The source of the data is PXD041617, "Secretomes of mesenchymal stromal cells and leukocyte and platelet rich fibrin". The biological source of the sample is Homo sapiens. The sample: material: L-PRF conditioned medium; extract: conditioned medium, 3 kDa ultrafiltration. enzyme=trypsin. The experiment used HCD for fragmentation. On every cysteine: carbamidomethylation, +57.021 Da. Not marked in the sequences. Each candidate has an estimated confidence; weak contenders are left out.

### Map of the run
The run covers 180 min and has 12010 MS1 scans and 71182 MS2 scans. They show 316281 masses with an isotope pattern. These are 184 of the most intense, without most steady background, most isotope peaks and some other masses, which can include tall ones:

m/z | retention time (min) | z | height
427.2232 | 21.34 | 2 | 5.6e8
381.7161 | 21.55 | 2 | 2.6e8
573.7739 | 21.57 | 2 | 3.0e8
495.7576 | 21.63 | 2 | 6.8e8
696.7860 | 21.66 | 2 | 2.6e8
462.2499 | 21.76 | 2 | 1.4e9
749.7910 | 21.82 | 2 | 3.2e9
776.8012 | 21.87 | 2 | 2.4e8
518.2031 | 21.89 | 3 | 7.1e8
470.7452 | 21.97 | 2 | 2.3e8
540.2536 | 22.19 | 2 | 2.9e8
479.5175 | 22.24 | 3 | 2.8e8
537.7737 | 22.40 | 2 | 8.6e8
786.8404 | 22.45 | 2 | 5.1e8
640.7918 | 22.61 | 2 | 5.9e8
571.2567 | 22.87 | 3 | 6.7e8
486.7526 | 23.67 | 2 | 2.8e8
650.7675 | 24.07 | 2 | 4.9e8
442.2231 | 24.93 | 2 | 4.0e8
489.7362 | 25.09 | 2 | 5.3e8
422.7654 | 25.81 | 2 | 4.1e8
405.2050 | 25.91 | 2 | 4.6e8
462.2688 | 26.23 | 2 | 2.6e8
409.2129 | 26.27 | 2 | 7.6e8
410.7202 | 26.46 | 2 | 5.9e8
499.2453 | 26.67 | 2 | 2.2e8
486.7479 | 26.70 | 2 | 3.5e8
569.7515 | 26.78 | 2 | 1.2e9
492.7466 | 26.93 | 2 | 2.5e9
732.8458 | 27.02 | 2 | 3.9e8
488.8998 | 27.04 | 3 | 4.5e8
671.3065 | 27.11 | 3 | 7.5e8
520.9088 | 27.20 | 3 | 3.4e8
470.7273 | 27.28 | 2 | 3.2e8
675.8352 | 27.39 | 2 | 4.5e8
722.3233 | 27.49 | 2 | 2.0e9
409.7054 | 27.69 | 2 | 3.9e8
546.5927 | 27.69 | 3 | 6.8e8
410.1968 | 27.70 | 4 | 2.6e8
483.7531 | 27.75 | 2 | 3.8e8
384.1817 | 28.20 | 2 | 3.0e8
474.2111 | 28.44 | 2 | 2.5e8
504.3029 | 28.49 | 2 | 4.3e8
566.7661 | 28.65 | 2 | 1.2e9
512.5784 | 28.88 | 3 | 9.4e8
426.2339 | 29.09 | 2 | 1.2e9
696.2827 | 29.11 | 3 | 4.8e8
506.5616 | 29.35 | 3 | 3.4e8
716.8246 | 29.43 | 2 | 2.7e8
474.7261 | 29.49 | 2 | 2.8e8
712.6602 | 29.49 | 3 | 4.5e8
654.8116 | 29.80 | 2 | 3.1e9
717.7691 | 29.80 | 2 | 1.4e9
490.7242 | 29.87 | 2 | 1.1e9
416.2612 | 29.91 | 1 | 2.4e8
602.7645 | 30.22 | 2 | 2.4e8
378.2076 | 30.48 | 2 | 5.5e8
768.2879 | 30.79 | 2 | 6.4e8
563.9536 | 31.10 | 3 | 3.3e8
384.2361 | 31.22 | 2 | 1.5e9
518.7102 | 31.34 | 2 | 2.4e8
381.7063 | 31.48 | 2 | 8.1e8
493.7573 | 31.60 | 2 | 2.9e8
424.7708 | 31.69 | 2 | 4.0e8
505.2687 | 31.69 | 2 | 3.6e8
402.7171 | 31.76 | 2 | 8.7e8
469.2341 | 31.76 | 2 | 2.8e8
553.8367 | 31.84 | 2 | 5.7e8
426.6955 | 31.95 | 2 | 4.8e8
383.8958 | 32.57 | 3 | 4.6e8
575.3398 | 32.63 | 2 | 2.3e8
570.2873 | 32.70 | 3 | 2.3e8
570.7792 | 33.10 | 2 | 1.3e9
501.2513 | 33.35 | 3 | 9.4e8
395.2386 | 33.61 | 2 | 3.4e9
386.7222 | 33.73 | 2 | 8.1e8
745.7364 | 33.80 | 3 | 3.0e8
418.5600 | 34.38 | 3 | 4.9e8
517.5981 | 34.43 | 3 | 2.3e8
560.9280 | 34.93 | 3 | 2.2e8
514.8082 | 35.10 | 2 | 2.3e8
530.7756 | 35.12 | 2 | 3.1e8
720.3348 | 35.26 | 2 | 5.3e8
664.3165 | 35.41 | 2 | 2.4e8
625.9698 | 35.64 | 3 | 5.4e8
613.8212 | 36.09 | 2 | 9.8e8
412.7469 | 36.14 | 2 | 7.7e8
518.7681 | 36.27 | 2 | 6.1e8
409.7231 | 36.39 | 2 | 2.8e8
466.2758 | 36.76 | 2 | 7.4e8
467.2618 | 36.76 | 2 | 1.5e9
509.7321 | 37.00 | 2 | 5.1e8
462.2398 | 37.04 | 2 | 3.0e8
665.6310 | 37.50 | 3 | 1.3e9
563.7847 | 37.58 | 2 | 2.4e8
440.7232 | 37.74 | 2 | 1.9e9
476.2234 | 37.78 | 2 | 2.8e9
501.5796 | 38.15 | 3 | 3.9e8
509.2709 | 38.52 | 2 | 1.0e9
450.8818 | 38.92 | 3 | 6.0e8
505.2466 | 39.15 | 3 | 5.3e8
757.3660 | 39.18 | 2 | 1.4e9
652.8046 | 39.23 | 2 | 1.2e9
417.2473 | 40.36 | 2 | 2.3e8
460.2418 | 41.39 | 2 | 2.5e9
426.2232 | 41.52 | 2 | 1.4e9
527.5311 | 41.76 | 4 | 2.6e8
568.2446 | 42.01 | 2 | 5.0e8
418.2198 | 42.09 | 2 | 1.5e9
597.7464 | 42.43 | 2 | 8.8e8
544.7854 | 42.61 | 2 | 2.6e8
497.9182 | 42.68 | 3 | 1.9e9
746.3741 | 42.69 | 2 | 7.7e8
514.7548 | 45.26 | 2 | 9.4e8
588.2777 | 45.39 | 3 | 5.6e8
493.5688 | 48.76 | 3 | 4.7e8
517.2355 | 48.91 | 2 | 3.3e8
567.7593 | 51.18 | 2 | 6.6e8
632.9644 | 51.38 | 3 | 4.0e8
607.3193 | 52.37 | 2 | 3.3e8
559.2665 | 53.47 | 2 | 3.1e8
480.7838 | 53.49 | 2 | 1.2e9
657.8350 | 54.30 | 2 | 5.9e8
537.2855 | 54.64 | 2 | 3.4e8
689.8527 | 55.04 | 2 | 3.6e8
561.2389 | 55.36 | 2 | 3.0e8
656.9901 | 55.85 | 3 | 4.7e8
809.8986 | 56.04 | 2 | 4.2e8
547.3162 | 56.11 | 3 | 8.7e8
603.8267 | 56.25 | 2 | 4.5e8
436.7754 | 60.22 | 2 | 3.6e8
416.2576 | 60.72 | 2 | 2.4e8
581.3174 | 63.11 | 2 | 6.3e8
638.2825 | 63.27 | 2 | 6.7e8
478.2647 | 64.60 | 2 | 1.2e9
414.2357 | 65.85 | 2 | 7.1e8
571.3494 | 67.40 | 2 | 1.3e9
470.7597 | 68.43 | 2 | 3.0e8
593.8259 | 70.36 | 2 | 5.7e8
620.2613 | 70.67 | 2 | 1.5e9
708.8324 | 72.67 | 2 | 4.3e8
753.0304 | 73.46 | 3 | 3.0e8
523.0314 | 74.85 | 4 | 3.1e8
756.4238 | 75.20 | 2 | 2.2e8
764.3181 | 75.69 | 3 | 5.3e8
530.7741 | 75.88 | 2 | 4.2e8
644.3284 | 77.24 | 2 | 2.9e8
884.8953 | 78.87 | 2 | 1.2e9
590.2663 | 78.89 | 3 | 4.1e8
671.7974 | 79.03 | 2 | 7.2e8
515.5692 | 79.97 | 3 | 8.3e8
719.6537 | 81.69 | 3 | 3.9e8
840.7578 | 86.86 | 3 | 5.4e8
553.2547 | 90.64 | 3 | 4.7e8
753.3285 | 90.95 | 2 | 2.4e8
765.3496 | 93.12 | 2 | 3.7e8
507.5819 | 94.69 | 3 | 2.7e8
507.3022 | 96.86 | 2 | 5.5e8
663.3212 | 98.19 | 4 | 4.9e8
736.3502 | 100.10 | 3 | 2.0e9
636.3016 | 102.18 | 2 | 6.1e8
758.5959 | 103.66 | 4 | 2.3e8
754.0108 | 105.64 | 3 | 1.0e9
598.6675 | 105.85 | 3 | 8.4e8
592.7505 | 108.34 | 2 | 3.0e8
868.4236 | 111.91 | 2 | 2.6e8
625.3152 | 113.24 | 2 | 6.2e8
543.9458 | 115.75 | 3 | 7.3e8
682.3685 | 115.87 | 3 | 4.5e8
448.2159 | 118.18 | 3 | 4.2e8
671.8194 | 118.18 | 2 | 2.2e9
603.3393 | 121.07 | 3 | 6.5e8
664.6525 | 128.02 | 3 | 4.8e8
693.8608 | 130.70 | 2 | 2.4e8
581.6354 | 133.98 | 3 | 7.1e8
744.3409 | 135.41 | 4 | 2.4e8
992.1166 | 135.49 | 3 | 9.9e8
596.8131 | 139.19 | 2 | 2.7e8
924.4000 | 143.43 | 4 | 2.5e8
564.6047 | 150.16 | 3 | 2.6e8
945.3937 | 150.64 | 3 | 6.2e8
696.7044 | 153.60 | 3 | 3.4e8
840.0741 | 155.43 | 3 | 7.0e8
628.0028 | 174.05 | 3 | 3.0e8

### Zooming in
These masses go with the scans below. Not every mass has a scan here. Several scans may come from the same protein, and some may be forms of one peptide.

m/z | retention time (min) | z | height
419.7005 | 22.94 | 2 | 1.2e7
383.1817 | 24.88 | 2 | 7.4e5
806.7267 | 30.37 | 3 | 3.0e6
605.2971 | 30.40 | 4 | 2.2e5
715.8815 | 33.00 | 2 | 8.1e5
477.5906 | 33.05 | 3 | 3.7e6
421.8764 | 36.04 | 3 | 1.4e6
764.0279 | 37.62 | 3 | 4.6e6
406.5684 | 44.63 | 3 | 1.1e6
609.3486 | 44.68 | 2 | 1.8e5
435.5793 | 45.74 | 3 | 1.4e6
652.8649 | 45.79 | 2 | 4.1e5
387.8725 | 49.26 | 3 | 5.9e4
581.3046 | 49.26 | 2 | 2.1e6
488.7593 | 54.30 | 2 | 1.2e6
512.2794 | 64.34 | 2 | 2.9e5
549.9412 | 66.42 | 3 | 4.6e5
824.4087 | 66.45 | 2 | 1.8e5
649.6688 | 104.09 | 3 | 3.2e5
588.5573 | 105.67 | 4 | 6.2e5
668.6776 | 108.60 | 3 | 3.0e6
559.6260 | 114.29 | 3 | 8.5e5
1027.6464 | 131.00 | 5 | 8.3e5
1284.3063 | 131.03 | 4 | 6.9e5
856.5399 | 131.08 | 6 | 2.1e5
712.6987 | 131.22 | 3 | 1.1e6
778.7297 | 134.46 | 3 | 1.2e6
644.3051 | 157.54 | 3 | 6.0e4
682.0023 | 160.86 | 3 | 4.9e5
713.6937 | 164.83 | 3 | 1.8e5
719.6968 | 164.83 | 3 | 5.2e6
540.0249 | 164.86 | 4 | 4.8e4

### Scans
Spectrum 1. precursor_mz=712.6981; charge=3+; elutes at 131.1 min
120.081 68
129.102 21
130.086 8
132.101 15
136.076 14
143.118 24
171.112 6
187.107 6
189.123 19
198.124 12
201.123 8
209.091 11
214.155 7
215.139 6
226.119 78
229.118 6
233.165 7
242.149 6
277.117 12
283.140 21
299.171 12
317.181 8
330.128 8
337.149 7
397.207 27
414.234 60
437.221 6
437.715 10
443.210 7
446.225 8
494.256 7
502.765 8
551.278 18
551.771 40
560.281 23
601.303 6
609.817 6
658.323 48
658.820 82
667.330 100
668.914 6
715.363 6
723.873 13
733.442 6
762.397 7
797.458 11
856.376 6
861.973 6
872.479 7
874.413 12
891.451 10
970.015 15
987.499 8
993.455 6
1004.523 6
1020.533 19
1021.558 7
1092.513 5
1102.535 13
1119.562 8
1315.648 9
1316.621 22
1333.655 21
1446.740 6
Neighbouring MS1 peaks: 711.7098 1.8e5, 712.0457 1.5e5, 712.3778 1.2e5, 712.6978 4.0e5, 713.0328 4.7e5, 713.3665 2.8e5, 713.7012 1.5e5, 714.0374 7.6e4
Plausible peptides:
* QLVHHFEIDVDIFEPQGI - 0.99
Source protein: Inter-alpha-trypsin inhibitor heavy chain H1 (ITIH1, P19827)
Fragment assignments: 120.081 imm. F, 132.101 y1, 171.112 y2-H2O, 189.123 y2, 198.124 int(PQ-CO), 201.123 int(ID-CO), 214.155 a2, 226.119 int(PQ), 229.118 int(ID), 242.149 b2, 277.117 int(FE), 283.140 int(PQG), 299.171 b5-H2O^2, 317.181 y3, 330.128 int(DVD), 397.207 y4-NH3, 414.234 y4, 437.221 b7-H2O^2, 437.715 b7-NH3^2, 443.210 int(IDVD), 446.225 b7^2, 494.256 b8-NH3^2, 502.765 b8^2, 551.278 b9-H2O^2, 551.771 b9-NH3^2, 560.281 b9^2, 601.303 b10-NH3^2, 609.817 b10^2, 658.323 b11-H2O^2, 658.820 b11-NH3^2, 667.330 b11^2, 715.363 b12-NH3^2, 723.873 b12^2, 762.397 b6, 874.413 b7-NH3, 891.451 b7, 987.499 b8-NH3, 1004.523 b8, 1102.535 b9-NH3, 1119.562 b9, 1315.648 b11-H2O, 1316.621 b11-NH3, 1333.655 b11, 1446.740 b12

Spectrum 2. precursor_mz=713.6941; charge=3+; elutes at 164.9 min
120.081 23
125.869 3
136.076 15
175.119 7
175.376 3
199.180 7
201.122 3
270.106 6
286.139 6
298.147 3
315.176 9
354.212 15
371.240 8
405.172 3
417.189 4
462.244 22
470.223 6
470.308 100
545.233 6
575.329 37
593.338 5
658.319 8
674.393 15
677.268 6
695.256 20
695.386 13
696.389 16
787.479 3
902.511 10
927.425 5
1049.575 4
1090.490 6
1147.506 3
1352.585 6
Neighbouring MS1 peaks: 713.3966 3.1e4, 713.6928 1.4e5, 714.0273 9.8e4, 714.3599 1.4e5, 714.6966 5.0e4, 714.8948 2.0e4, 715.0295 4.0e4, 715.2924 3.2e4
Plausible peptides:
* ILGDMQPGDYFDLVLFGT[-18.0106]R - 0.85
Source protein: Inter-alpha-trypsin inhibitor heavy chain H1 (ITIH1, P19827)
Fragment assignments: 120.081 imm. F, 136.076 imm. Y, 175.119 y1, 199.180 a2, 270.106 int(PGD), 286.139 int(LGD), 298.147 y3-NH3, 315.176 y3, 462.244 y4, 575.329 y5, 658.319 b6, 674.393 y6, 787.479 y7, 902.511 y8, 927.425 b9, 1049.575 y9, 1090.490 b10, 1352.585 b12

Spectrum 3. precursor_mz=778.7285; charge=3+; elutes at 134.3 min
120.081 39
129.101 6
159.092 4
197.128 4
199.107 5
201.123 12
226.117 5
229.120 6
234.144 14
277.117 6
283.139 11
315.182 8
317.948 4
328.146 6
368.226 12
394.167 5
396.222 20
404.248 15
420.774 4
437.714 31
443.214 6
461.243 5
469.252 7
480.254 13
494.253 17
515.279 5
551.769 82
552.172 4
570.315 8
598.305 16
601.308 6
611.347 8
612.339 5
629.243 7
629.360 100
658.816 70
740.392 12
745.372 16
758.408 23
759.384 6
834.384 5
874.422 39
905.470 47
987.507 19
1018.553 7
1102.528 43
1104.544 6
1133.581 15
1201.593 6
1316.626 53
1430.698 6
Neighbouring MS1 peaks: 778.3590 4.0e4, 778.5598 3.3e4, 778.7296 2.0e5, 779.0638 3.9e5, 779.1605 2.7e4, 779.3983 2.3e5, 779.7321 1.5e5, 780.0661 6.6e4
Plausible peptides:
* [-17.0265]-QLVHHFEIDVDIFEPQGISK - 0.99
Source protein: Inter-alpha-trypsin inhibitor heavy chain H1 (ITIH1, P19827)
Fragment assignments: 120.081 imm. F, 129.101 y1-H2O, 197.128 a2, 201.123 int(IS), 226.117 int(PQ), 234.144 y2, 277.117 int(FE), 283.139 int(PQG), 315.182 y6^2, 396.222 int(PQGI), 404.248 y4, 437.714 b7^2, 443.214 int(IDVD), 461.243 b4, 494.253 b8^2, 515.279 y5-NH3, 551.769 b9^2, 570.315 a5, 598.305 b5, 601.308 b10^2, 611.347 y6-H2O, 612.339 y6-NH3, 629.360 y6, 658.816 b11^2, 740.392 y7-H2O, 745.372 b6, 758.408 y7, 874.422 b7, 905.470 y8, 987.507 b8, 1018.553 y9, 1102.528 b9, 1133.581 y10, 1201.593 b10, 1316.626 b11

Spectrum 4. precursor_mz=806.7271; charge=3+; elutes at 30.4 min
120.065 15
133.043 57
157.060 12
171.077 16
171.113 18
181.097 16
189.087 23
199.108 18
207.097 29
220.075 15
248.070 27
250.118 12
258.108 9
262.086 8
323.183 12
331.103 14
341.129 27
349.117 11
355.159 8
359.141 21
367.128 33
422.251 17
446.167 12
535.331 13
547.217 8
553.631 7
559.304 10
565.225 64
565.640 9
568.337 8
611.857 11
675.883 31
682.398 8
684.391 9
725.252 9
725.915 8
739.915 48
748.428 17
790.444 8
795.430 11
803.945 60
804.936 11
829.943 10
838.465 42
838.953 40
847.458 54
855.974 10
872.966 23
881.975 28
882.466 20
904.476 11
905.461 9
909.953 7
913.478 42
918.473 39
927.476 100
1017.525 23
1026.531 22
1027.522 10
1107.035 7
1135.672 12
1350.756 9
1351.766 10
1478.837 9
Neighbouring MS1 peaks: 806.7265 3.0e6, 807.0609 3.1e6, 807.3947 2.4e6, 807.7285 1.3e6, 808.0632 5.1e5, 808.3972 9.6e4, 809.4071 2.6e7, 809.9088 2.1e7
Plausible peptides:
* KGHVLFRPTVSQQQSCPTCST - 0.99
Source protein: Inter-alpha-trypsin inhibitor heavy chain H1 (ITIH1, P19827)
Fragment assignments: 120.065 y1, 133.043 imm. C(cam), 171.113 int(PT-CO), 181.097 int(PT-H2O), 189.087 y2-H2O, 199.108 int(PT), 207.097 y2, 220.075 int(SC-CO), 248.070 int(SC), 262.086 int(TC), 323.183 b3, 341.129 int(CPT-H2O), 349.117 y3-H2O, 359.141 int(CPT), 367.128 y3, 422.251 b4, 446.167 int(SCPT), 535.331 b5, 547.217 y5-H2O, 565.225 y5, 568.337 b10^2, 611.857 b11^2, 675.883 b12^2, 682.398 b6, 725.252 y6, 739.915 b13^2, 795.430 b14-NH3^2, 803.945 b14^2, 838.953 b15-NH3^2, 847.458 b15^2, 918.473 b16-H2O^2, 927.476 b16^2, 1017.525 b18-H2O^2, 1026.531 b18^2, 1135.672 b10, 1350.756 b12, 1351.766 b12 isotope, 1478.837 b13

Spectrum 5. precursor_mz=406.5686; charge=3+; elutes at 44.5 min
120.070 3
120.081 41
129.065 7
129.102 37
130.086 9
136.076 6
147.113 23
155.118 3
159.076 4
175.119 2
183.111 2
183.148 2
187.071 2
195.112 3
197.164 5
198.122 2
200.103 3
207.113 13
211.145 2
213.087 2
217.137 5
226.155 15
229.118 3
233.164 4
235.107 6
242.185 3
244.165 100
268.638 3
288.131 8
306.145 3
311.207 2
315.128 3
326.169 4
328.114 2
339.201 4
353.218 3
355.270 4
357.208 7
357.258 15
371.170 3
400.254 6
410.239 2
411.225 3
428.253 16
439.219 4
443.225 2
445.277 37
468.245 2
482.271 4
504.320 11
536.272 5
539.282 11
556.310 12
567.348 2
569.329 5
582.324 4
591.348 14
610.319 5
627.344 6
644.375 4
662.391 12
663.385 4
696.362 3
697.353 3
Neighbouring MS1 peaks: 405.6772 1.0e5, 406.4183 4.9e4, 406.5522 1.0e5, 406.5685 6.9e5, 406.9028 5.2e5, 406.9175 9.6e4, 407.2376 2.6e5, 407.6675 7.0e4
Plausible peptides:
* KLDAQASFLPK - 0.99
Source protein: Inter-alpha-trypsin inhibitor heavy chain H1 (ITIH1, P19827)
Fragment assignments: 120.081 imm. F, 129.102 y1-H2O, 130.086 y1-NH3, 147.113 y1, 159.076 int(AS), 183.148 int(LP-CO), 187.071 int(DA), 200.103 int(AQ), 207.113 int(SF-CO), 211.145 int(LP), 226.155 y2-H2O, 229.118 int(LD), 235.107 int(SF), 242.185 b2, 244.165 y2, 306.145 int(ASF), 315.128 int(DAQ), 339.201 b3-H2O, 357.208 b3, 400.254 a4, 410.239 b4-H2O, 411.225 b4-NH3, 428.253 b4, 504.320 y4, 539.282 b5-NH3, 556.310 b5, 591.348 y5, 610.319 b6-NH3, 627.344 b6, 644.375 y6-H2O, 662.391 y6, 696.362 b7-H2O, 697.353 b7-NH3

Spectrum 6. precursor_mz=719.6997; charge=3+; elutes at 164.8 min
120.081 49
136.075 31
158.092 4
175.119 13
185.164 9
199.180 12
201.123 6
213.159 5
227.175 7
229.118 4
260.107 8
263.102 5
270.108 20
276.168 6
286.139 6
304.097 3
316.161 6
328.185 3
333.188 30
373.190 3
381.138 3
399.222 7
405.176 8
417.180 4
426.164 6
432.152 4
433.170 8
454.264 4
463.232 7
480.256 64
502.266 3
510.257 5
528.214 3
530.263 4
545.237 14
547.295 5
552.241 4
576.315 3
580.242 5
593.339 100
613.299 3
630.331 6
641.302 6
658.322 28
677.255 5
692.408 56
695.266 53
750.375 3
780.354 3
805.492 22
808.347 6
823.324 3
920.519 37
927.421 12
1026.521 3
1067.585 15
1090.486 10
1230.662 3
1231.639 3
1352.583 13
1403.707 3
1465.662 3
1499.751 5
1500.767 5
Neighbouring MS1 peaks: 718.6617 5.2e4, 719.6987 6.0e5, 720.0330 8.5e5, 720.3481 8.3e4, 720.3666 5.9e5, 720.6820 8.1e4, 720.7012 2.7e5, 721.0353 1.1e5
Relative to scan 2, the neutral mass is about 18.02 Da heavier. The peaks in common include scan 2's b6, b9, b10, b12 and y1. Moved by the same mass: that scan's y3 to 333.188, y4 to 480.256, y5 to 593.339, y6 to 692.408, y7 to 805.492.
Plausible peptides:
* ILGDMQPGDYFDLVLFGTR - 0.90
Source protein: Inter-alpha-trypsin inhibitor heavy chain H1 (ITIH1, P19827)
Fragment assignments: 120.081 imm. F, 136.075 imm. Y, 158.092 y1-NH3, 175.119 y1, 185.164 int(LV-CO), 199.180 a2, 201.123 int(DL-CO), 213.159 int(LV), 227.175 b2, 229.118 int(DL), 260.107 int(MQ), 263.102 int(FD), 270.108 int(PGD), 276.168 y2, 286.139 int(LGD), 304.097 int(GDM), 316.161 y3-NH3, 328.185 int(DLV), 333.188 y3, 399.222 b4, 417.180 int(LGDM), 426.164 int(DYF), 432.152 int(GDMQ), 433.170 int(PGDY), 463.232 y4-NH3, 480.256 y4, 502.266 a5, 530.263 b5, 576.315 y5-NH3, 580.242 int(PGDYF), 593.339 y5, 630.331 a6, 641.302 b6-NH3, 658.322 b6, 692.408 y6, 695.266 int(PGDYFD), 750.375 y13^2, 805.492 y7, 920.519 y8, 927.421 b9, 1067.585 y9, 1090.486 b10, 1352.583 b12, 1465.662 b13, 1499.751 y13, 1500.767 y13 isotope

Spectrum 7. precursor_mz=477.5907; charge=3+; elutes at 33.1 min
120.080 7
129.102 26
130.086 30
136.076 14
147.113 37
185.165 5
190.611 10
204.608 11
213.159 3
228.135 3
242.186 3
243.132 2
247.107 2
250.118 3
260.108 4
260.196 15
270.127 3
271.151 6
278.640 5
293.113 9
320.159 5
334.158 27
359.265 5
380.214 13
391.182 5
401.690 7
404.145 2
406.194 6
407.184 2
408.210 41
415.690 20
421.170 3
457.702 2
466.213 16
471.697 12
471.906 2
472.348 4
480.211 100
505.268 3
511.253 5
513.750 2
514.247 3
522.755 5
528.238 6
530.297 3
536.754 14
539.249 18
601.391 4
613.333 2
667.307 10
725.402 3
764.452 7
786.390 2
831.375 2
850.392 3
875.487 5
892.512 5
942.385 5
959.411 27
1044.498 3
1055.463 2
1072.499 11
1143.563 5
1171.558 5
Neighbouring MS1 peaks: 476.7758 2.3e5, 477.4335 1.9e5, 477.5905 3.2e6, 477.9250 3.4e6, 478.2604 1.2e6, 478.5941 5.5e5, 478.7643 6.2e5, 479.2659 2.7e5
Plausible peptides:
* RNHMQYEIVIK - 0.99
Source protein: Inter-alpha-trypsin inhibitor heavy chain H1 (ITIH1, P19827)
Fragment assignments: 129.102 y1-H2O, 130.086 y1-NH3, 136.076 imm. Y, 147.113 y1, 185.165 int(IV-CO), 204.608 b3^2, 213.159 int(IV), 242.186 y2-H2O, 243.132 int(EI), 260.108 int(MQ), 260.196 y2, 270.127 b4^2, 271.151 b2, 293.113 int(YE), 334.158 b5^2, 359.265 y3, 380.214 a3, 391.182 b3-NH3, 406.194 int(YEI), 408.210 b3, 415.690 b6^2, 421.170 int(QYE), 471.697 b7-NH3^2, 472.348 y4, 480.211 b7^2, 505.268 int(YEIV), 511.253 a4, 528.238 b8-NH3^2, 536.754 b8^2, 539.249 b4, 601.391 y5, 667.307 b5, 764.452 y6, 875.487 y7-NH3, 892.512 y7, 942.385 b7-NH3, 959.411 b7, 1044.498 a8, 1055.463 b8-NH3, 1072.499 b8, 1143.563 a9, 1171.558 b9

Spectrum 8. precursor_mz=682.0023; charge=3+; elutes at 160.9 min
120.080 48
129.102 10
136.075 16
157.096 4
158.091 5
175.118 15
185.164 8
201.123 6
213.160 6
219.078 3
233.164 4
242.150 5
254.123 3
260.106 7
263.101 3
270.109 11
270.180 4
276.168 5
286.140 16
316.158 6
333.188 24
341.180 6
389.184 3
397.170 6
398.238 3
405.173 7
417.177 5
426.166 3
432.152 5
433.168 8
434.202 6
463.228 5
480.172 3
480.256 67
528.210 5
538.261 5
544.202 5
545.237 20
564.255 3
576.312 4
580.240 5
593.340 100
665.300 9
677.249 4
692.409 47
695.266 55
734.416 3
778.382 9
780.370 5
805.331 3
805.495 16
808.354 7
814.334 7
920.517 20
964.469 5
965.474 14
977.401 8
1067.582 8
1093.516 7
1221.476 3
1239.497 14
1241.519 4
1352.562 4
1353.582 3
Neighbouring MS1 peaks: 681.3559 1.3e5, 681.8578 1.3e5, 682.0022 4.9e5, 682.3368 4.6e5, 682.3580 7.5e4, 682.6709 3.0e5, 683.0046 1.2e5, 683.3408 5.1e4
Compared with scan 6, this peptide measures about 113.09 Da lighter. Shared peaks include that scan's y2, y3, y4, y5, y6, y7, y8 and y9. Moved by the same mass: scan 6's b5 to 417.177 (b4 here), b6 to 545.237 (b5 here), b9 to 814.334 (b8 here), b10 to 977.401 (b9 here), b12 to 1239.497 (b11 here).
Plausible peptides:
* LGDMQPGDYFDLVLFGTR - 0.99
Source protein: Inter-alpha-trypsin inhibitor heavy chain H1 (ITIH1, P19827)
Fragment assignments: 120.080 imm. F, 136.075 imm. Y, 158.091 y1-NH3, 175.118 y1, 185.164 int(LV-CO), 213.160 int(LV), 260.106 int(MQ), 263.101 int(FD), 270.109 int(PGD), 276.168 y2, 286.140 b3, 316.158 y3-NH3, 333.188 y3, 389.184 a4, 417.177 b4, 426.166 int(DYF), 432.152 int(GDMQ), 433.168 int(PGDY), 463.228 y4-NH3, 480.256 y4, 528.210 b5-NH3, 545.237 b5, 576.312 y5-NH3, 580.240 int(PGDYF), 593.340 y5, 692.409 y6, 695.266 int(PGDYFD), 805.495 y7, 814.334 b8, 920.517 y8, 977.401 b9, 1067.582 y9, 1221.476 b11-H2O, 1239.497 b11

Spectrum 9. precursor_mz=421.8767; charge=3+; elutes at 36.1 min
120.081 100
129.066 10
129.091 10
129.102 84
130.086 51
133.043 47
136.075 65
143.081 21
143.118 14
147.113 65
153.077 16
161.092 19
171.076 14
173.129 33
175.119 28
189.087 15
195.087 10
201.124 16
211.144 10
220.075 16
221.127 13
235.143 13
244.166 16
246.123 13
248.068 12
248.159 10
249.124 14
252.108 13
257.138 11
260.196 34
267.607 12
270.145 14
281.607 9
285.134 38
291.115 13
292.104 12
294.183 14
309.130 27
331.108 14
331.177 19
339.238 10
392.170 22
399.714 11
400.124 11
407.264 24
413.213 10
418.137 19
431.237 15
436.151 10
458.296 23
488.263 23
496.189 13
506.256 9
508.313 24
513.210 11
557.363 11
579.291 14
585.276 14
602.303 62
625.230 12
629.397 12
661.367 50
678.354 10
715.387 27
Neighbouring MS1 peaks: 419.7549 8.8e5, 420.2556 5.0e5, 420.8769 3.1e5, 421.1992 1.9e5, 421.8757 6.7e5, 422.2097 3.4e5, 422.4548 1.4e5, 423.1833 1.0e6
Plausible peptides:
* CSTSLLNGHFK - 0.99
Source protein: Inter-alpha-trypsin inhibitor heavy chain H1 (ITIH1, P19827)
Fragment assignments: 120.081 imm. F, 129.102 y1-H2O, 130.086 y1-NH3, 133.043 a1, 147.113 y1, 220.075 a2, 248.068 b2, 294.183 y2, 309.130 int(NGH), 331.108 b3-H2O, 418.137 b4-H2O, 431.237 y3, 436.151 b4, 488.263 y4, 585.276 y5-NH3, 602.303 y5, 715.387 y6

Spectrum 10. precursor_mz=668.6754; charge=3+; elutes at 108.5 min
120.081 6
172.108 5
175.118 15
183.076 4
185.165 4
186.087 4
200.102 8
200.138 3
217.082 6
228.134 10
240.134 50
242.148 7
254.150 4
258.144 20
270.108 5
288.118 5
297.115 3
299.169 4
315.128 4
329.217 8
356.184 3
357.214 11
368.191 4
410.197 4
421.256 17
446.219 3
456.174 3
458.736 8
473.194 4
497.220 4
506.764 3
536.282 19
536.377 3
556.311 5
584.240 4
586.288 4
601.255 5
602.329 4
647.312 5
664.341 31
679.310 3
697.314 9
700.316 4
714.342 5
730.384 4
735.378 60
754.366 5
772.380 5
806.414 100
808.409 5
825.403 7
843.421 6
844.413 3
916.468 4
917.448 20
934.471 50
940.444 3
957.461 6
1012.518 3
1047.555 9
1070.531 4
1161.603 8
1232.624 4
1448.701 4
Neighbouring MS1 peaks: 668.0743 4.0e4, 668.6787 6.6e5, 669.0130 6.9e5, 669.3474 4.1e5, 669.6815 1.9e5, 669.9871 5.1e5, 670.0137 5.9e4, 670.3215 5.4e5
Plausible peptides:
* GSLVQASEANLQAAQDFVR - 0.99
Source protein: Inter-alpha-trypsin inhibitor heavy chain H1 (ITIH1, P19827)
Fragment assignments: 120.081 imm. F, 172.108 int(QA-CO), 175.118 y1, 186.087 int(AN), 200.102 int(QA), 200.138 int(VQ-CO), 217.082 int(SE), 228.134 int(VQ), 240.134 b3-H2O, 242.148 int(LQ), 258.144 b3, 270.108 int(ASE-H2O), 288.118 int(ASE), 299.169 int(VQA), 315.128 int(EAN), 329.217 a4, 357.214 b4, 368.191 y6^2, 421.256 y3, 458.736 y8-H2O^2, 536.282 y4, 556.311 b6, 647.312 y5-NH3, 664.341 y5, 735.378 y6, 754.366 b8-H2O, 772.380 b8, 806.414 y7, 825.403 b9-H2O, 843.421 b9, 916.468 y8-H2O, 917.448 y8-NH3, 934.471 y8, 940.444 b10-NH3, 957.461 b10, 1047.555 y9, 1070.531 b11, 1161.603 y10, 1232.624 y11, 1448.701 y13

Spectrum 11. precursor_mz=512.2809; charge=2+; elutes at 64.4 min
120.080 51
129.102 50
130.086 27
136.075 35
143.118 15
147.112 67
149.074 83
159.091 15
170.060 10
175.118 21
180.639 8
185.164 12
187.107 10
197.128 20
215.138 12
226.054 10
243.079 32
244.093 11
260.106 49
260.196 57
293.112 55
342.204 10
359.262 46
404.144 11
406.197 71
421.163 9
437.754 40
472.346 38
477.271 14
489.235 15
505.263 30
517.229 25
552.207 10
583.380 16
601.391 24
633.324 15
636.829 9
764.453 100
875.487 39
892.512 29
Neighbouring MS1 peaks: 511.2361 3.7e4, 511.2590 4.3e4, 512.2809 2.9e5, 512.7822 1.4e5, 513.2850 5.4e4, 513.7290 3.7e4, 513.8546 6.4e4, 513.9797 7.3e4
Against scan 7, the neutral mass is about 407.20 Da lighter. Shared peaks include that scan's y1, y2, y3, y4, y5, y6 and y7. Moved by the same mass: scan 7's b5 to 260.106 (b2 here), b7 to 552.207 (b4 here).
Plausible peptides:
* MQYEIVIK - 0.99
Source protein: Inter-alpha-trypsin inhibitor heavy chain H1 (ITIH1, P19827)
Fragment assignments: 129.102 y1-H2O, 130.086 y1-NH3, 136.075 imm. Y, 147.112 y1, 243.079 b2-NH3, 260.106 b2, 260.196 y2, 293.112 int(YE), 342.204 int(EIV), 359.262 y3, 406.197 int(YEI), 437.754 y7-H2O^2, 472.346 y4, 505.263 int(YEIV), 552.207 b4, 583.380 y5-H2O, 601.391 y5, 764.453 y6, 875.487 y7-NH3, 892.512 y7

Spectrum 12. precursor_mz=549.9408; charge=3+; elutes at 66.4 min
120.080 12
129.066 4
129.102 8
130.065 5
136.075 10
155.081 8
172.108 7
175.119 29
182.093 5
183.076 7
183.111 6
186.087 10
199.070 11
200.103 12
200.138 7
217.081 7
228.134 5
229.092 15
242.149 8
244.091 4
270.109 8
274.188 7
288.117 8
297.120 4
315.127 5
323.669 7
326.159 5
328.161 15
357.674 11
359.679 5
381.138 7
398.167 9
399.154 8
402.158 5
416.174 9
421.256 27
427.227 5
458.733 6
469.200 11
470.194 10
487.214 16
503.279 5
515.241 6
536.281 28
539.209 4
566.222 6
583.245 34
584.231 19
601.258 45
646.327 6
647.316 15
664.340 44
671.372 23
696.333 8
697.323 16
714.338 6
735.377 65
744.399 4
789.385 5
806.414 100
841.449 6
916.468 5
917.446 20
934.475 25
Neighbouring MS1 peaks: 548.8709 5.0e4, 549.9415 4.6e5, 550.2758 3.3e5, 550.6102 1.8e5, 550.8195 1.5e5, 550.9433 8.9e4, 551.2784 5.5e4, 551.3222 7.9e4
Compared with scan 10, the neutral mass is about 356.20 Da lighter. The peaks in common include scan 10's y1, y3, y4, y5, y6, y7 and y8. Moved by the same mass: scan 10's b6 to 200.103 (b2 here), b8 to 416.174 (b4 here), b9 to 487.214 (b5 here), b10 to 601.258 (b6 here), b11 to 714.338 (b7 here).
Plausible peptides:
* QASEANLQAAQDFVR - 0.99
Source protein: Inter-alpha-trypsin inhibitor heavy chain H1 (ITIH1, P19827)
Fragment assignments: 120.080 imm. F, 172.108 a2, 175.119 y1, 182.093 b2-H2O, 183.076 b2-NH3, 186.087 int(AN), 199.070 int(SE-H2O), 200.103 b2, 200.138 int(NL-CO), 217.081 int(SE), 228.134 int(NL), 242.149 int(LQ), 244.091 int(QD), 270.109 b3-NH3, 274.188 y2, 288.117 int(ASE), 297.120 int(EAN-H2O), 315.127 int(EAN), 323.669 y5-H2O^2, 359.679 y6-NH3^2, 398.167 b4-H2O, 399.154 b4-NH3, 402.158 int(SEAN), 416.174 b4, 421.256 y3, 427.227 int(ANLQ), 458.733 y8-H2O^2, 469.200 b5-H2O, 487.214 b5, 536.281 y4, 583.245 b6-H2O, 584.231 b6-NH3, 601.258 b6, 646.327 y5-H2O, 647.316 y5-NH3, 664.340 y5, 696.333 b7-H2O, 714.338 b7, 735.377 y6, 789.385 y7-NH3, 806.414 y7, 916.468 y8-H2O, 917.446 y8-NH3, 934.475 y8

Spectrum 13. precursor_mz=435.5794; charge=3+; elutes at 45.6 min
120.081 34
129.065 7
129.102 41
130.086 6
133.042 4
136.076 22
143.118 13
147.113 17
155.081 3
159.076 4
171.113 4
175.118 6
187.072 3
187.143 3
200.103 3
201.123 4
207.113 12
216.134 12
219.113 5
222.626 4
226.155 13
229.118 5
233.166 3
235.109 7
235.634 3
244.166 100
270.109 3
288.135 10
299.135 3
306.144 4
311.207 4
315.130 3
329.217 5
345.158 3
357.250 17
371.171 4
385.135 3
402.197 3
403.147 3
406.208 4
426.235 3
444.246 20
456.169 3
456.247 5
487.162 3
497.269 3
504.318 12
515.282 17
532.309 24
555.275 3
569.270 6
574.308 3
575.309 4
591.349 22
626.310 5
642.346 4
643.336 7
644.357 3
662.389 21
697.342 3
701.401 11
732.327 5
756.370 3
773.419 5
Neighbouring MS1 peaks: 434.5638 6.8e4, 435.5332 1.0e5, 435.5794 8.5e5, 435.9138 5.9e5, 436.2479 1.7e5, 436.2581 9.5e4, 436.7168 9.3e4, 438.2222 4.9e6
Relative to scan 5, the neutral mass is about 87.03 Da heavier. The peaks in common include that scan's y1, y2, y4, y5 and y6. Moved by the same mass: that scan's b2 to 329.217 (b3 here), b3 to 444.246 (b4 here), b4 to 515.282 (b5 here), b5 to 643.336 (b6 here).
Plausible peptides:
* SKLDAQASFLPK - 0.99
Source protein: Inter-alpha-trypsin inhibitor heavy chain H1 (ITIH1, P19827)
Fragment assignments: 120.081 imm. F, 129.102 y1-H2O, 130.086 y1-NH3, 147.113 y1, 159.076 int(AS), 187.072 int(DA), 200.103 int(AQ), 201.123 int(LD-CO), 207.113 int(SF-CO), 216.134 b2, 222.626 b4^2, 226.155 y2-H2O, 229.118 int(LD), 235.109 int(SF), 244.166 y2, 288.135 int(ASF-H2O), 306.144 int(ASF), 311.207 b3-H2O, 315.130 int(DAQ), 329.217 b3, 357.250 y3, 426.235 b4-H2O, 444.246 b4, 497.269 b5-H2O, 504.318 y4, 515.282 b5, 591.349 y5, 626.310 b6-NH3, 643.336 b6, 662.389 y6, 773.419 y7-NH3

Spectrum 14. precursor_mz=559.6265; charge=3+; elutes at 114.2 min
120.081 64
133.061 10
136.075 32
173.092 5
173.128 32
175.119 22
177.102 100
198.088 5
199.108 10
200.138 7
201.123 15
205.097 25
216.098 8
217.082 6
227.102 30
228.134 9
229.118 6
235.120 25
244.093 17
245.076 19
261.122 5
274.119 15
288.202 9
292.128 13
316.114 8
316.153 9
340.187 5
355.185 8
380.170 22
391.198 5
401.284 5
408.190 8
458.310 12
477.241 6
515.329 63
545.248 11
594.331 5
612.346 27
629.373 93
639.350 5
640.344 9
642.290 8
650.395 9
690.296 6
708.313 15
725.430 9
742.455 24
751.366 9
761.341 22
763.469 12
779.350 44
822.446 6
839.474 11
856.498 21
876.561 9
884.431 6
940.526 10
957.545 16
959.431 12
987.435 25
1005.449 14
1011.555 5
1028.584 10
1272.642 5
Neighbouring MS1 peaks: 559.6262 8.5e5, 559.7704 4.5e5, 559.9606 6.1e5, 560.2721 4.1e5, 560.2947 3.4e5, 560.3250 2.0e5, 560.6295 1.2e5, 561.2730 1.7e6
Plausible peptides:
* GFSLDEATNLNGGLLR - 0.99
Source protein: Inter-alpha-trypsin inhibitor heavy chain H1 (ITIH1, P19827)
Fragment assignments: 120.081 imm. F, 173.092 int(AT), 173.128 int(SL-CO), 175.119 y1, 177.102 a2, 198.088 int(TN-H2O), 200.138 int(NL-CO), 201.123 int(SL), 205.097 b2, 216.098 int(TN), 217.082 int(DE-CO), 228.134 int(NL), 229.118 int(LD), 245.076 int(DE), 274.119 b3-H2O, 288.202 y2, 292.128 b3, 316.114 int(DEA), 401.284 y3, 458.310 y4, 515.329 y5, 612.346 y6-NH3, 629.373 y6, 725.430 y7-NH3, 742.455 y7, 839.474 y8-NH3, 856.498 y8, 940.526 y9-NH3, 957.545 y9, 1011.555 y10-NH3, 1028.584 y10, 1272.642 y12

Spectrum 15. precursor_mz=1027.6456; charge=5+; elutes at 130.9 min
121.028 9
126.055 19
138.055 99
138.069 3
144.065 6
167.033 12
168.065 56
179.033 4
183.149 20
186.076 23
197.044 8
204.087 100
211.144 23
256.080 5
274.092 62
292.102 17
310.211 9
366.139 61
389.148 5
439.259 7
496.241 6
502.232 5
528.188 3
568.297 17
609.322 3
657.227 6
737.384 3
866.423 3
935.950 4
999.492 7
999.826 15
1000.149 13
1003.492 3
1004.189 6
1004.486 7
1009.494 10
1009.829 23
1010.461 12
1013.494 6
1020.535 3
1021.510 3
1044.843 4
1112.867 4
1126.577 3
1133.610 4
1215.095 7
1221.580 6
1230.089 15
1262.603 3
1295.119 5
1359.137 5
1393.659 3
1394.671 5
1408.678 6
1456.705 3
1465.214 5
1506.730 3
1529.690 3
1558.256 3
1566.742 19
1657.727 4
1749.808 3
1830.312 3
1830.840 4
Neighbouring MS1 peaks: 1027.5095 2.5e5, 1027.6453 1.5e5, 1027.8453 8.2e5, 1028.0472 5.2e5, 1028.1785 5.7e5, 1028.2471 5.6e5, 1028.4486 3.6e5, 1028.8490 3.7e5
Plausible peptides:
* ICDLLVANNHFAHFFAPQN[+2204.7724]LTNMNK - 0.90
Source protein: Inter-alpha-trypsin inhibitor heavy chain H1 (ITIH1, P19827)
Fragment assignments: 138.055 HexNAc fragment, 144.065 HexNAc fragment, 168.065 HexNAc-2H2O, 186.076 HexNAc-H2O, 204.087 HexNAc, 274.092 NeuAc-H2O, 292.102 NeuAc, 366.139 HexHexNAc, 389.148 b3, 502.232 b4, 528.188 Hex2HexNAc, 657.227 HexHexNAcNeuAc, 935.950 b16^2, 1013.494 b9, 1044.843 Y1^3, 1408.678 y24^2, 1465.214 Y0^2, 1566.742 Y1^2, 1830.312 Y4^2

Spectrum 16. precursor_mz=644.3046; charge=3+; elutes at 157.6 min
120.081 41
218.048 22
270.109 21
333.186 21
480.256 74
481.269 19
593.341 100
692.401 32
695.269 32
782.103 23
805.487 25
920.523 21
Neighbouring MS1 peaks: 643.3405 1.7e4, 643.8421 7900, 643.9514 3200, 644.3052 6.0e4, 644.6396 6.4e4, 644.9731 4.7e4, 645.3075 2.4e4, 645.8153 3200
Against scan 8, the neutral mass is about 113.09 Da lighter. Recurring here: that scan's y3, y4, y5, y6, y7 and y8.
Plausible peptides:
* GDMQPGDYFDLVLFGTR - 0.90
Source protein: Inter-alpha-trypsin inhibitor heavy chain H1 (ITIH1, P19827)
Fragment assignments: 120.081 imm. F, 270.109 int(PGD), 333.186 y3, 480.256 y4, 593.341 y5, 692.401 y6, 805.487 y7, 920.523 y8

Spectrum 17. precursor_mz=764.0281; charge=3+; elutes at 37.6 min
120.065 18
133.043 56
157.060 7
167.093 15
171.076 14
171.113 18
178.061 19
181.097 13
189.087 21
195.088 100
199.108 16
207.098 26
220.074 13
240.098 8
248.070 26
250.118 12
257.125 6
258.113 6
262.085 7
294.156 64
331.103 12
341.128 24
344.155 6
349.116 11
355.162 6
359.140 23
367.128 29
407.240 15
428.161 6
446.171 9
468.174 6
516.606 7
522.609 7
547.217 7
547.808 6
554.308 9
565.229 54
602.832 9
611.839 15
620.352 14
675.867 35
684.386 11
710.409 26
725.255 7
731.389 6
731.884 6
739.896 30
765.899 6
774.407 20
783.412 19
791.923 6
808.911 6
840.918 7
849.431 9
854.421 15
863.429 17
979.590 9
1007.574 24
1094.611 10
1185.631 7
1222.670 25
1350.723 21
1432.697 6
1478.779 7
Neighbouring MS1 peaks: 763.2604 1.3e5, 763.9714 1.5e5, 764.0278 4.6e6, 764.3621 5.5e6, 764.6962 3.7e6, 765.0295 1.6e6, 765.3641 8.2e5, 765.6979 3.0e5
Relative to scan 4, this peptide measures about 128.10 Da lighter. Shared peaks include scan 4's y1, y2, y3, y5 and y6. Moved by the same mass: scan 4's b3 to 195.088 (b2 here), b4 to 294.156 (b3 here), b5 to 407.240 (b4 here), b6 to 554.308 (b5 here), b10 to 1007.574 (b9 here).
Plausible peptides:
* GHVLFRPTVSQQQSCPTCST - 0.99
Source protein: Inter-alpha-trypsin inhibitor heavy chain H1 (ITIH1, P19827)
Fragment assignments: 120.065 y1, 133.043 imm. C(cam), 167.093 a2, 171.113 int(PT-CO), 181.097 int(PT-H2O), 189.087 y2-H2O, 195.088 b2, 199.108 int(PT), 207.098 y2, 220.074 int(SC-CO), 248.070 int(SC), 257.125 int(QQ), 262.085 int(TC), 294.156 b3, 341.128 int(CPT-H2O), 344.155 int(SQQ), 349.116 y3-H2O, 359.140 int(CPT), 367.128 y3, 407.240 b4, 446.171 int(SCPT), 468.174 y4, 547.217 y5-H2O, 547.808 b10^2, 554.308 b5, 565.229 y5, 602.832 b11-H2O^2, 611.839 b11^2, 675.867 b12^2, 710.409 b6, 725.255 y6, 731.389 b13-NH3^2, 731.884 b13-NH3^2 isotope, 739.896 b13^2, 774.407 b14-H2O^2, 783.412 b14^2, 854.421 b15-H2O^2, 863.429 b15^2, 1007.574 b9, 1094.611 b10, 1222.670 b11, 1350.723 b12, 1478.779 b13

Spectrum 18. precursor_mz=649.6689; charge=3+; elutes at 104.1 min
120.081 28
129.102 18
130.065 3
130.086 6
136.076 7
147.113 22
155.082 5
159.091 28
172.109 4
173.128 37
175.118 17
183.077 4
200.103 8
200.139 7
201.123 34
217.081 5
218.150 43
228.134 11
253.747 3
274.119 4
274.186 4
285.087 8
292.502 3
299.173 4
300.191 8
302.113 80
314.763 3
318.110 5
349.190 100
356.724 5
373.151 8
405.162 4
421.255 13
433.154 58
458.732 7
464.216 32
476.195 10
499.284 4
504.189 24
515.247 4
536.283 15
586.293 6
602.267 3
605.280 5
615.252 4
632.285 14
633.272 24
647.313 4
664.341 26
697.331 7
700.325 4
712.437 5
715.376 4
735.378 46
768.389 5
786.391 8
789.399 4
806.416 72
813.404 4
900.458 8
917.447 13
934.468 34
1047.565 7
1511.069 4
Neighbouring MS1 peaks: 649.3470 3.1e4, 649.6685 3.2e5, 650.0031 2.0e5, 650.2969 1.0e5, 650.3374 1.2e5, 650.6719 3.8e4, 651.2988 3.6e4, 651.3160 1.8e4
Compared with scan 10, this peptide measures about 57.02 Da lighter. Shared peaks include scan 10's y1, y3, y4, y5, y6, y7, y8 and y9. Shifted by that mass: scan 10's b3 to 201.123 (b2 here), b4 to 300.191 (b3 here), b6 to 499.284 (b5 here), b9 to 786.391 (b8 here).
Plausible peptides:
* SLVQASEANLQAAQDFVR - 0.99
Source protein: Inter-alpha-trypsin inhibitor heavy chain H1 (ITIH1, P19827)
Fragment assignments: 120.081 imm. F, 173.128 a2, 175.118 y1, 201.123 b2, 274.186 y2, 299.173 int(VQA), 300.191 b3, 421.255 y3, 458.732 y8-H2O^2, 499.284 b5, 536.283 y4, 647.313 y5-NH3, 664.341 y5, 735.378 y6, 768.389 b8-H2O, 786.391 b8, 806.416 y7, 917.447 y8-NH3, 934.468 y8, 1047.565 y9

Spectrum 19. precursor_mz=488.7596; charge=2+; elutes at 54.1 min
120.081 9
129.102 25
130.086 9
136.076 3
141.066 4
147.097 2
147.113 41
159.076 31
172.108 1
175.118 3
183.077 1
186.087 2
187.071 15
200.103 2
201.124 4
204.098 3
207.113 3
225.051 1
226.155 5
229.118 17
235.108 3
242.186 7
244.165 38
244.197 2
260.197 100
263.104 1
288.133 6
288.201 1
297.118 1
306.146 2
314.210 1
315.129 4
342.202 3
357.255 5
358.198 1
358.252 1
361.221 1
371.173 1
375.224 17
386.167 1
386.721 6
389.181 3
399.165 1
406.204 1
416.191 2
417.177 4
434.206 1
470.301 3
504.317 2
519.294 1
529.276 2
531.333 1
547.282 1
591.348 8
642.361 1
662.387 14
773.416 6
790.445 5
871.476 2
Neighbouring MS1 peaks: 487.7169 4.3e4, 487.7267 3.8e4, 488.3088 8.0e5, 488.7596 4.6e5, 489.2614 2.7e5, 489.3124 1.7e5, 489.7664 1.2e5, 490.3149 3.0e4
Against scan 5, this peptide measures about 241.18 Da lighter. Recurring here: scan 5's y1, y2, y4, y5 and y6. Moved by the same mass: scan 5's b4 to 187.071 (b2 here), b5 to 315.129 (b3 here), b6 to 386.167 (b4 here).
Plausible peptides:
* DAQASFLPK - 0.99
Source protein: Inter-alpha-trypsin inhibitor heavy chain H1 (ITIH1, P19827)
Fragment assignments: 120.081 imm. F, 129.102 y1-H2O, 130.086 y1-NH3, 147.113 y1, 159.076 a2, 172.108 int(AQ-CO), 187.071 b2, 200.103 int(AQ), 207.113 int(SF-CO), 226.155 y2-H2O, 235.108 int(SF), 244.165 y2, 288.133 int(ASF-H2O), 297.118 b3-H2O, 306.146 int(ASF), 315.129 b3, 386.167 b4, 386.721 y7-H2O^2, 434.206 int(QASF), 504.317 y4, 591.348 y5, 662.387 y6, 773.416 y7-NH3, 790.445 y7

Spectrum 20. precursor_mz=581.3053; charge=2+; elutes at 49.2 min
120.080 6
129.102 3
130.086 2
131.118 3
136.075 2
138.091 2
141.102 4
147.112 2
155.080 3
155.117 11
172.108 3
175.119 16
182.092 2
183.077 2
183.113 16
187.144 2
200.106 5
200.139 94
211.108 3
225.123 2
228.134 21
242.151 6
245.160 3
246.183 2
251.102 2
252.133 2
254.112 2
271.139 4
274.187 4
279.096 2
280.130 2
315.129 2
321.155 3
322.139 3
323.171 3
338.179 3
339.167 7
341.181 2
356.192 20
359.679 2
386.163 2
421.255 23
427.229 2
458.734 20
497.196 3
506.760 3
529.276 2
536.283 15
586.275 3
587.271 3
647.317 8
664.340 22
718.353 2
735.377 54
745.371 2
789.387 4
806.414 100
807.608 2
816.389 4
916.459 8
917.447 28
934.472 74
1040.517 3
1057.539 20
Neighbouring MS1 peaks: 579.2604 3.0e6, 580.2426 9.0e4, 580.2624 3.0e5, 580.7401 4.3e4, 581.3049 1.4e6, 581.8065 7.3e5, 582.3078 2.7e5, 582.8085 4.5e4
Against scan 12, the neutral mass is about 486.20 Da lighter. Shared peaks include scan 12's y1, y2, y3, y4, y5, y6, y7 and y8. Shifted by that mass: that scan's b7 to 228.134 (b2 here).
Plausible peptides:
* NLQAAQDFVR - 0.99
Source protein: Inter-alpha-trypsin inhibitor heavy chain H1 (ITIH1, P19827)
Fragment assignments: 120.080 imm. F, 175.119 y1, 200.139 a2, 211.108 b2-NH3, 228.134 b2, 242.151 int(LQ), 271.139 int(QAA), 274.187 y2, 315.129 int(AQD), 338.179 b3-H2O, 339.167 b3-NH3, 356.192 b3, 359.679 y6-NH3^2, 386.163 int(AAQD), 421.255 y3, 427.229 b4, 458.734 y8-H2O^2, 536.283 y4, 647.317 y5-NH3, 664.340 y5, 718.353 y6-NH3, 735.377 y6, 789.387 y7-NH3, 806.414 y7, 916.459 y8-H2O, 917.447 y8-NH3, 934.472 y8

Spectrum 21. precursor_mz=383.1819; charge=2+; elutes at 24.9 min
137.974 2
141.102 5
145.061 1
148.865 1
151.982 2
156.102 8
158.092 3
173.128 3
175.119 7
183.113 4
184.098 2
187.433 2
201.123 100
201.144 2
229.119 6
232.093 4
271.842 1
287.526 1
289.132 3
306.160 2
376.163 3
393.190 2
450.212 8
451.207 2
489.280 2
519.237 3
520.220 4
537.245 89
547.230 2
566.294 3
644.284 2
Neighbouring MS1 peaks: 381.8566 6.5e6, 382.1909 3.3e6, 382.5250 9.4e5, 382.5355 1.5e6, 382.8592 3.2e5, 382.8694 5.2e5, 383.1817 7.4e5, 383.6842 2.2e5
Plausible peptides:
* DISGSMR - 0.99
Source protein: Inter-alpha-trypsin inhibitor heavy chain H1 (ITIH1, P19827)
Fragment assignments: 145.061 int(SG), 158.092 y1-NH3, 175.119 y1, 201.123 a2, 229.119 b2, 232.093 int(SGS), 289.132 y2-NH3, 306.160 y2, 376.163 y3-NH3, 393.190 y3, 450.212 y4, 519.237 y5-H2O, 520.220 y5-NH3, 537.245 y5

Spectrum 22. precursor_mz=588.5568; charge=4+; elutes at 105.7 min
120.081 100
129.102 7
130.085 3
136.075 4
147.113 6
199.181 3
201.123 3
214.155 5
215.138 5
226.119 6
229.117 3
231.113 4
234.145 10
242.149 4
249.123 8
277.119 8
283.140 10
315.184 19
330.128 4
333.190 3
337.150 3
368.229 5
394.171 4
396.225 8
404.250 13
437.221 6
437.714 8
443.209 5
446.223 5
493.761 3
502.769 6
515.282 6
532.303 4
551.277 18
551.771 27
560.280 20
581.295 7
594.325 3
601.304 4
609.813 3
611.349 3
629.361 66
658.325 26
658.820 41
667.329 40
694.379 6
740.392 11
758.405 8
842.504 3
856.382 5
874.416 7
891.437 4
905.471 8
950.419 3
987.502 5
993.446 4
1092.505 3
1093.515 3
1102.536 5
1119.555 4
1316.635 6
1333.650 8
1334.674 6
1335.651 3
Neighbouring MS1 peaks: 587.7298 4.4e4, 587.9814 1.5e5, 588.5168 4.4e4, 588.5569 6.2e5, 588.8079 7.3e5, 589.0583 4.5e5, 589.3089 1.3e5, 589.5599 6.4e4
Against scan 3, this peptide measures about 17.03 Da heavier. Recurring here: that scan's y2, y4, y6, y6^2, y7 and y8. Moved by the same mass, divided by the ion's charge: that scan's b7 to 891.437, b7^2 to 446.223, b8^2 to 502.769, b9 to 1119.555, b9^2 to 560.280.
Plausible peptides:
* QLVHHFEIDVDIFEPQGISK - 0.99
Source protein: Inter-alpha-trypsin inhibitor heavy chain H1 (ITIH1, P19827)
Fragment assignments: 120.081 imm. F, 129.102 y1-H2O, 130.085 y1-NH3, 147.113 y1, 201.123 int(IS), 214.155 a2, 226.119 int(PQ), 229.117 int(ID), 234.145 y2, 242.149 b2, 249.123 int(FE-CO), 277.119 int(FE), 283.140 int(PQG), 315.184 y6^2, 330.128 int(DVD), 396.225 int(PQGI), 404.250 y4, 437.221 b7-H2O^2, 437.714 b7-NH3^2, 443.209 int(IDVD), 446.223 b7^2, 493.761 b8-H2O^2, 502.769 b8^2, 515.282 y5-NH3, 532.303 y5, 551.277 b9-H2O^2, 551.771 b9-NH3^2, 560.280 b9^2, 601.304 b10-NH3^2, 609.813 b10^2, 611.349 y6-H2O, 629.361 y6, 658.325 b11-H2O^2, 658.820 b11-NH3^2, 667.329 b11^2, 740.392 y7-H2O, 758.405 y7, 874.416 b7-NH3, 891.437 b7, 905.471 y8, 987.502 b8-NH3, 1102.536 b9-NH3, 1119.555 b9, 1316.635 b11-NH3, 1333.650 b11

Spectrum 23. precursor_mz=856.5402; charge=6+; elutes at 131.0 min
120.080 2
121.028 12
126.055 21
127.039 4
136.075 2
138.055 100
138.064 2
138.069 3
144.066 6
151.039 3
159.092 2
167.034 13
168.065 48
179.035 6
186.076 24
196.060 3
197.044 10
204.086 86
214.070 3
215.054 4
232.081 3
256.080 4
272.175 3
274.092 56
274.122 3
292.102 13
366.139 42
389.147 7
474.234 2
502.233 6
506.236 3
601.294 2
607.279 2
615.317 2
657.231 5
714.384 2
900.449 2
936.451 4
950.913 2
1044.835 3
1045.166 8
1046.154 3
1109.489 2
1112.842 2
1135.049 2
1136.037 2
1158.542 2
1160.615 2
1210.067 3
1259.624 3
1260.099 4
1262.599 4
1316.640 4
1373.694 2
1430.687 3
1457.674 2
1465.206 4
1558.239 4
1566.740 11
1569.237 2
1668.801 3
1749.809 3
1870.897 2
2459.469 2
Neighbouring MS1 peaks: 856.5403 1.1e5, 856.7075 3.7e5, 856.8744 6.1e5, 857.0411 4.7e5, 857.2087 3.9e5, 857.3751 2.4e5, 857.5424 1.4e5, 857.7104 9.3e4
Plausible peptides:
* ICDLLVANNHFAHFFAPQN[+2204.7724]LTNMNK - 0.90
Source protein: Inter-alpha-trypsin inhibitor heavy chain H1 (ITIH1, P19827)
Fragment assignments: 120.080 imm. F, 138.055 HexNAc fragment, 144.066 HexNAc fragment, 168.065 HexNAc-2H2O, 186.076 HexNAc-H2O, 204.086 HexNAc, 274.092 NeuAc-H2O, 274.122 b2, 292.102 NeuAc, 366.139 HexHexNAc, 389.147 b3, 474.234 a4, 502.233 b4, 506.236 y4, 607.279 y5, 615.317 b5, 657.231 HexHexNAcNeuAc, 714.384 b6, 900.449 b15^2, 1044.835 Y1^3, 1045.166 Y1^3 isotope, 1259.624 y11-H2O, 1465.206 Y0^2, 1566.740 Y1^2, 1870.897 b16

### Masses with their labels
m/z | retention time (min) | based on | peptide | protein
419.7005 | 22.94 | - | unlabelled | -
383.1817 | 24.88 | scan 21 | DISGSMR | ITIH1
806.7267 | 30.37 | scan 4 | KGHVLFRPTVSQQQSCPTCST | ITIH1
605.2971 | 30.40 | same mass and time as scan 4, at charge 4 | KGHVLFRPTVSQQQSCPTCST | ITIH1
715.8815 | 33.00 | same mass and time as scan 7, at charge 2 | RNHMQYEIVIK | ITIH1
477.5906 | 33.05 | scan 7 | RNHMQYEIVIK | ITIH1
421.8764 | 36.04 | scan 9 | CSTSLLNGHFK | ITIH1
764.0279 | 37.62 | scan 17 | GHVLFRPTVSQQQSCPTCST | ITIH1
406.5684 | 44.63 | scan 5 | KLDAQASFLPK | ITIH1
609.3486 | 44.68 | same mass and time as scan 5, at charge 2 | KLDAQASFLPK | ITIH1
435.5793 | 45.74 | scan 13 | SKLDAQASFLPK | ITIH1
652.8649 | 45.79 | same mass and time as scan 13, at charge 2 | SKLDAQASFLPK | ITIH1
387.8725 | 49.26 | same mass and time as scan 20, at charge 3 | NLQAAQDFVR | ITIH1
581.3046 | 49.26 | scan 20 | NLQAAQDFVR | ITIH1
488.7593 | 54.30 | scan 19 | DAQASFLPK | ITIH1
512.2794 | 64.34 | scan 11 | MQYEIVIK | ITIH1
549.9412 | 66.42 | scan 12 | QASEANLQAAQDFVR | ITIH1
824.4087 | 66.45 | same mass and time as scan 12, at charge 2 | QASEANLQAAQDFVR | ITIH1
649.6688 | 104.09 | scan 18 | SLVQASEANLQAAQDFVR | ITIH1
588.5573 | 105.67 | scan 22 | QLVHHFEIDVDIFEPQGISK | ITIH1
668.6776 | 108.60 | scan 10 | GSLVQASEANLQAAQDFVR | ITIH1
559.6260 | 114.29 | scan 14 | GFSLDEATNLNGGLLR | ITIH1
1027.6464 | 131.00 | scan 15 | ICDLLVANNHFAHFFAPQN[+2204.7724]LTNMNK | ITIH1
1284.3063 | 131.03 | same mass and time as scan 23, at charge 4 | ICDLLVANNHFAHFFAPQN[+2204.7724]LTNMNK | ITIH1
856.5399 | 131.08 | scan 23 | ICDLLVANNHFAHFFAPQN[+2204.7724]LTNMNK | ITIH1
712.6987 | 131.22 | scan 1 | QLVHHFEIDVDIFEPQGI | ITIH1
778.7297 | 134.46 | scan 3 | [-17.0265]-QLVHHFEIDVDIFEPQGISK | ITIH1
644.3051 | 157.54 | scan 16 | GDMQPGDYFDLVLFGTR | ITIH1
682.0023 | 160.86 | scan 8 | LGDMQPGDYFDLVLFGTR | ITIH1
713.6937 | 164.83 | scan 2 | ILGDMQPGDYFDLVLFGT[-18.0106]R | ITIH1
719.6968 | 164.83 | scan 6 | ILGDMQPGDYFDLVLFGTR | ITIH1
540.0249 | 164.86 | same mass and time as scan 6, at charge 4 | ILGDMQPGDYFDLVLFGTR | ITIH1

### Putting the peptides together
- Scans 1, 2, 3, 4, 5, 6, 7, 8, 9, 10, 11, 12, 13, 14, 15, 16, 17, 18, 19, 20, 21, 22 and 23: 20 peptides of Inter-alpha-trypsin inhibitor heavy chain H1 (ITIH1, P19827). These scans cover residues 170-180, 185-214, 229-257, 267-291, 298-304, 318-336 and 342-376 of its 911 residues.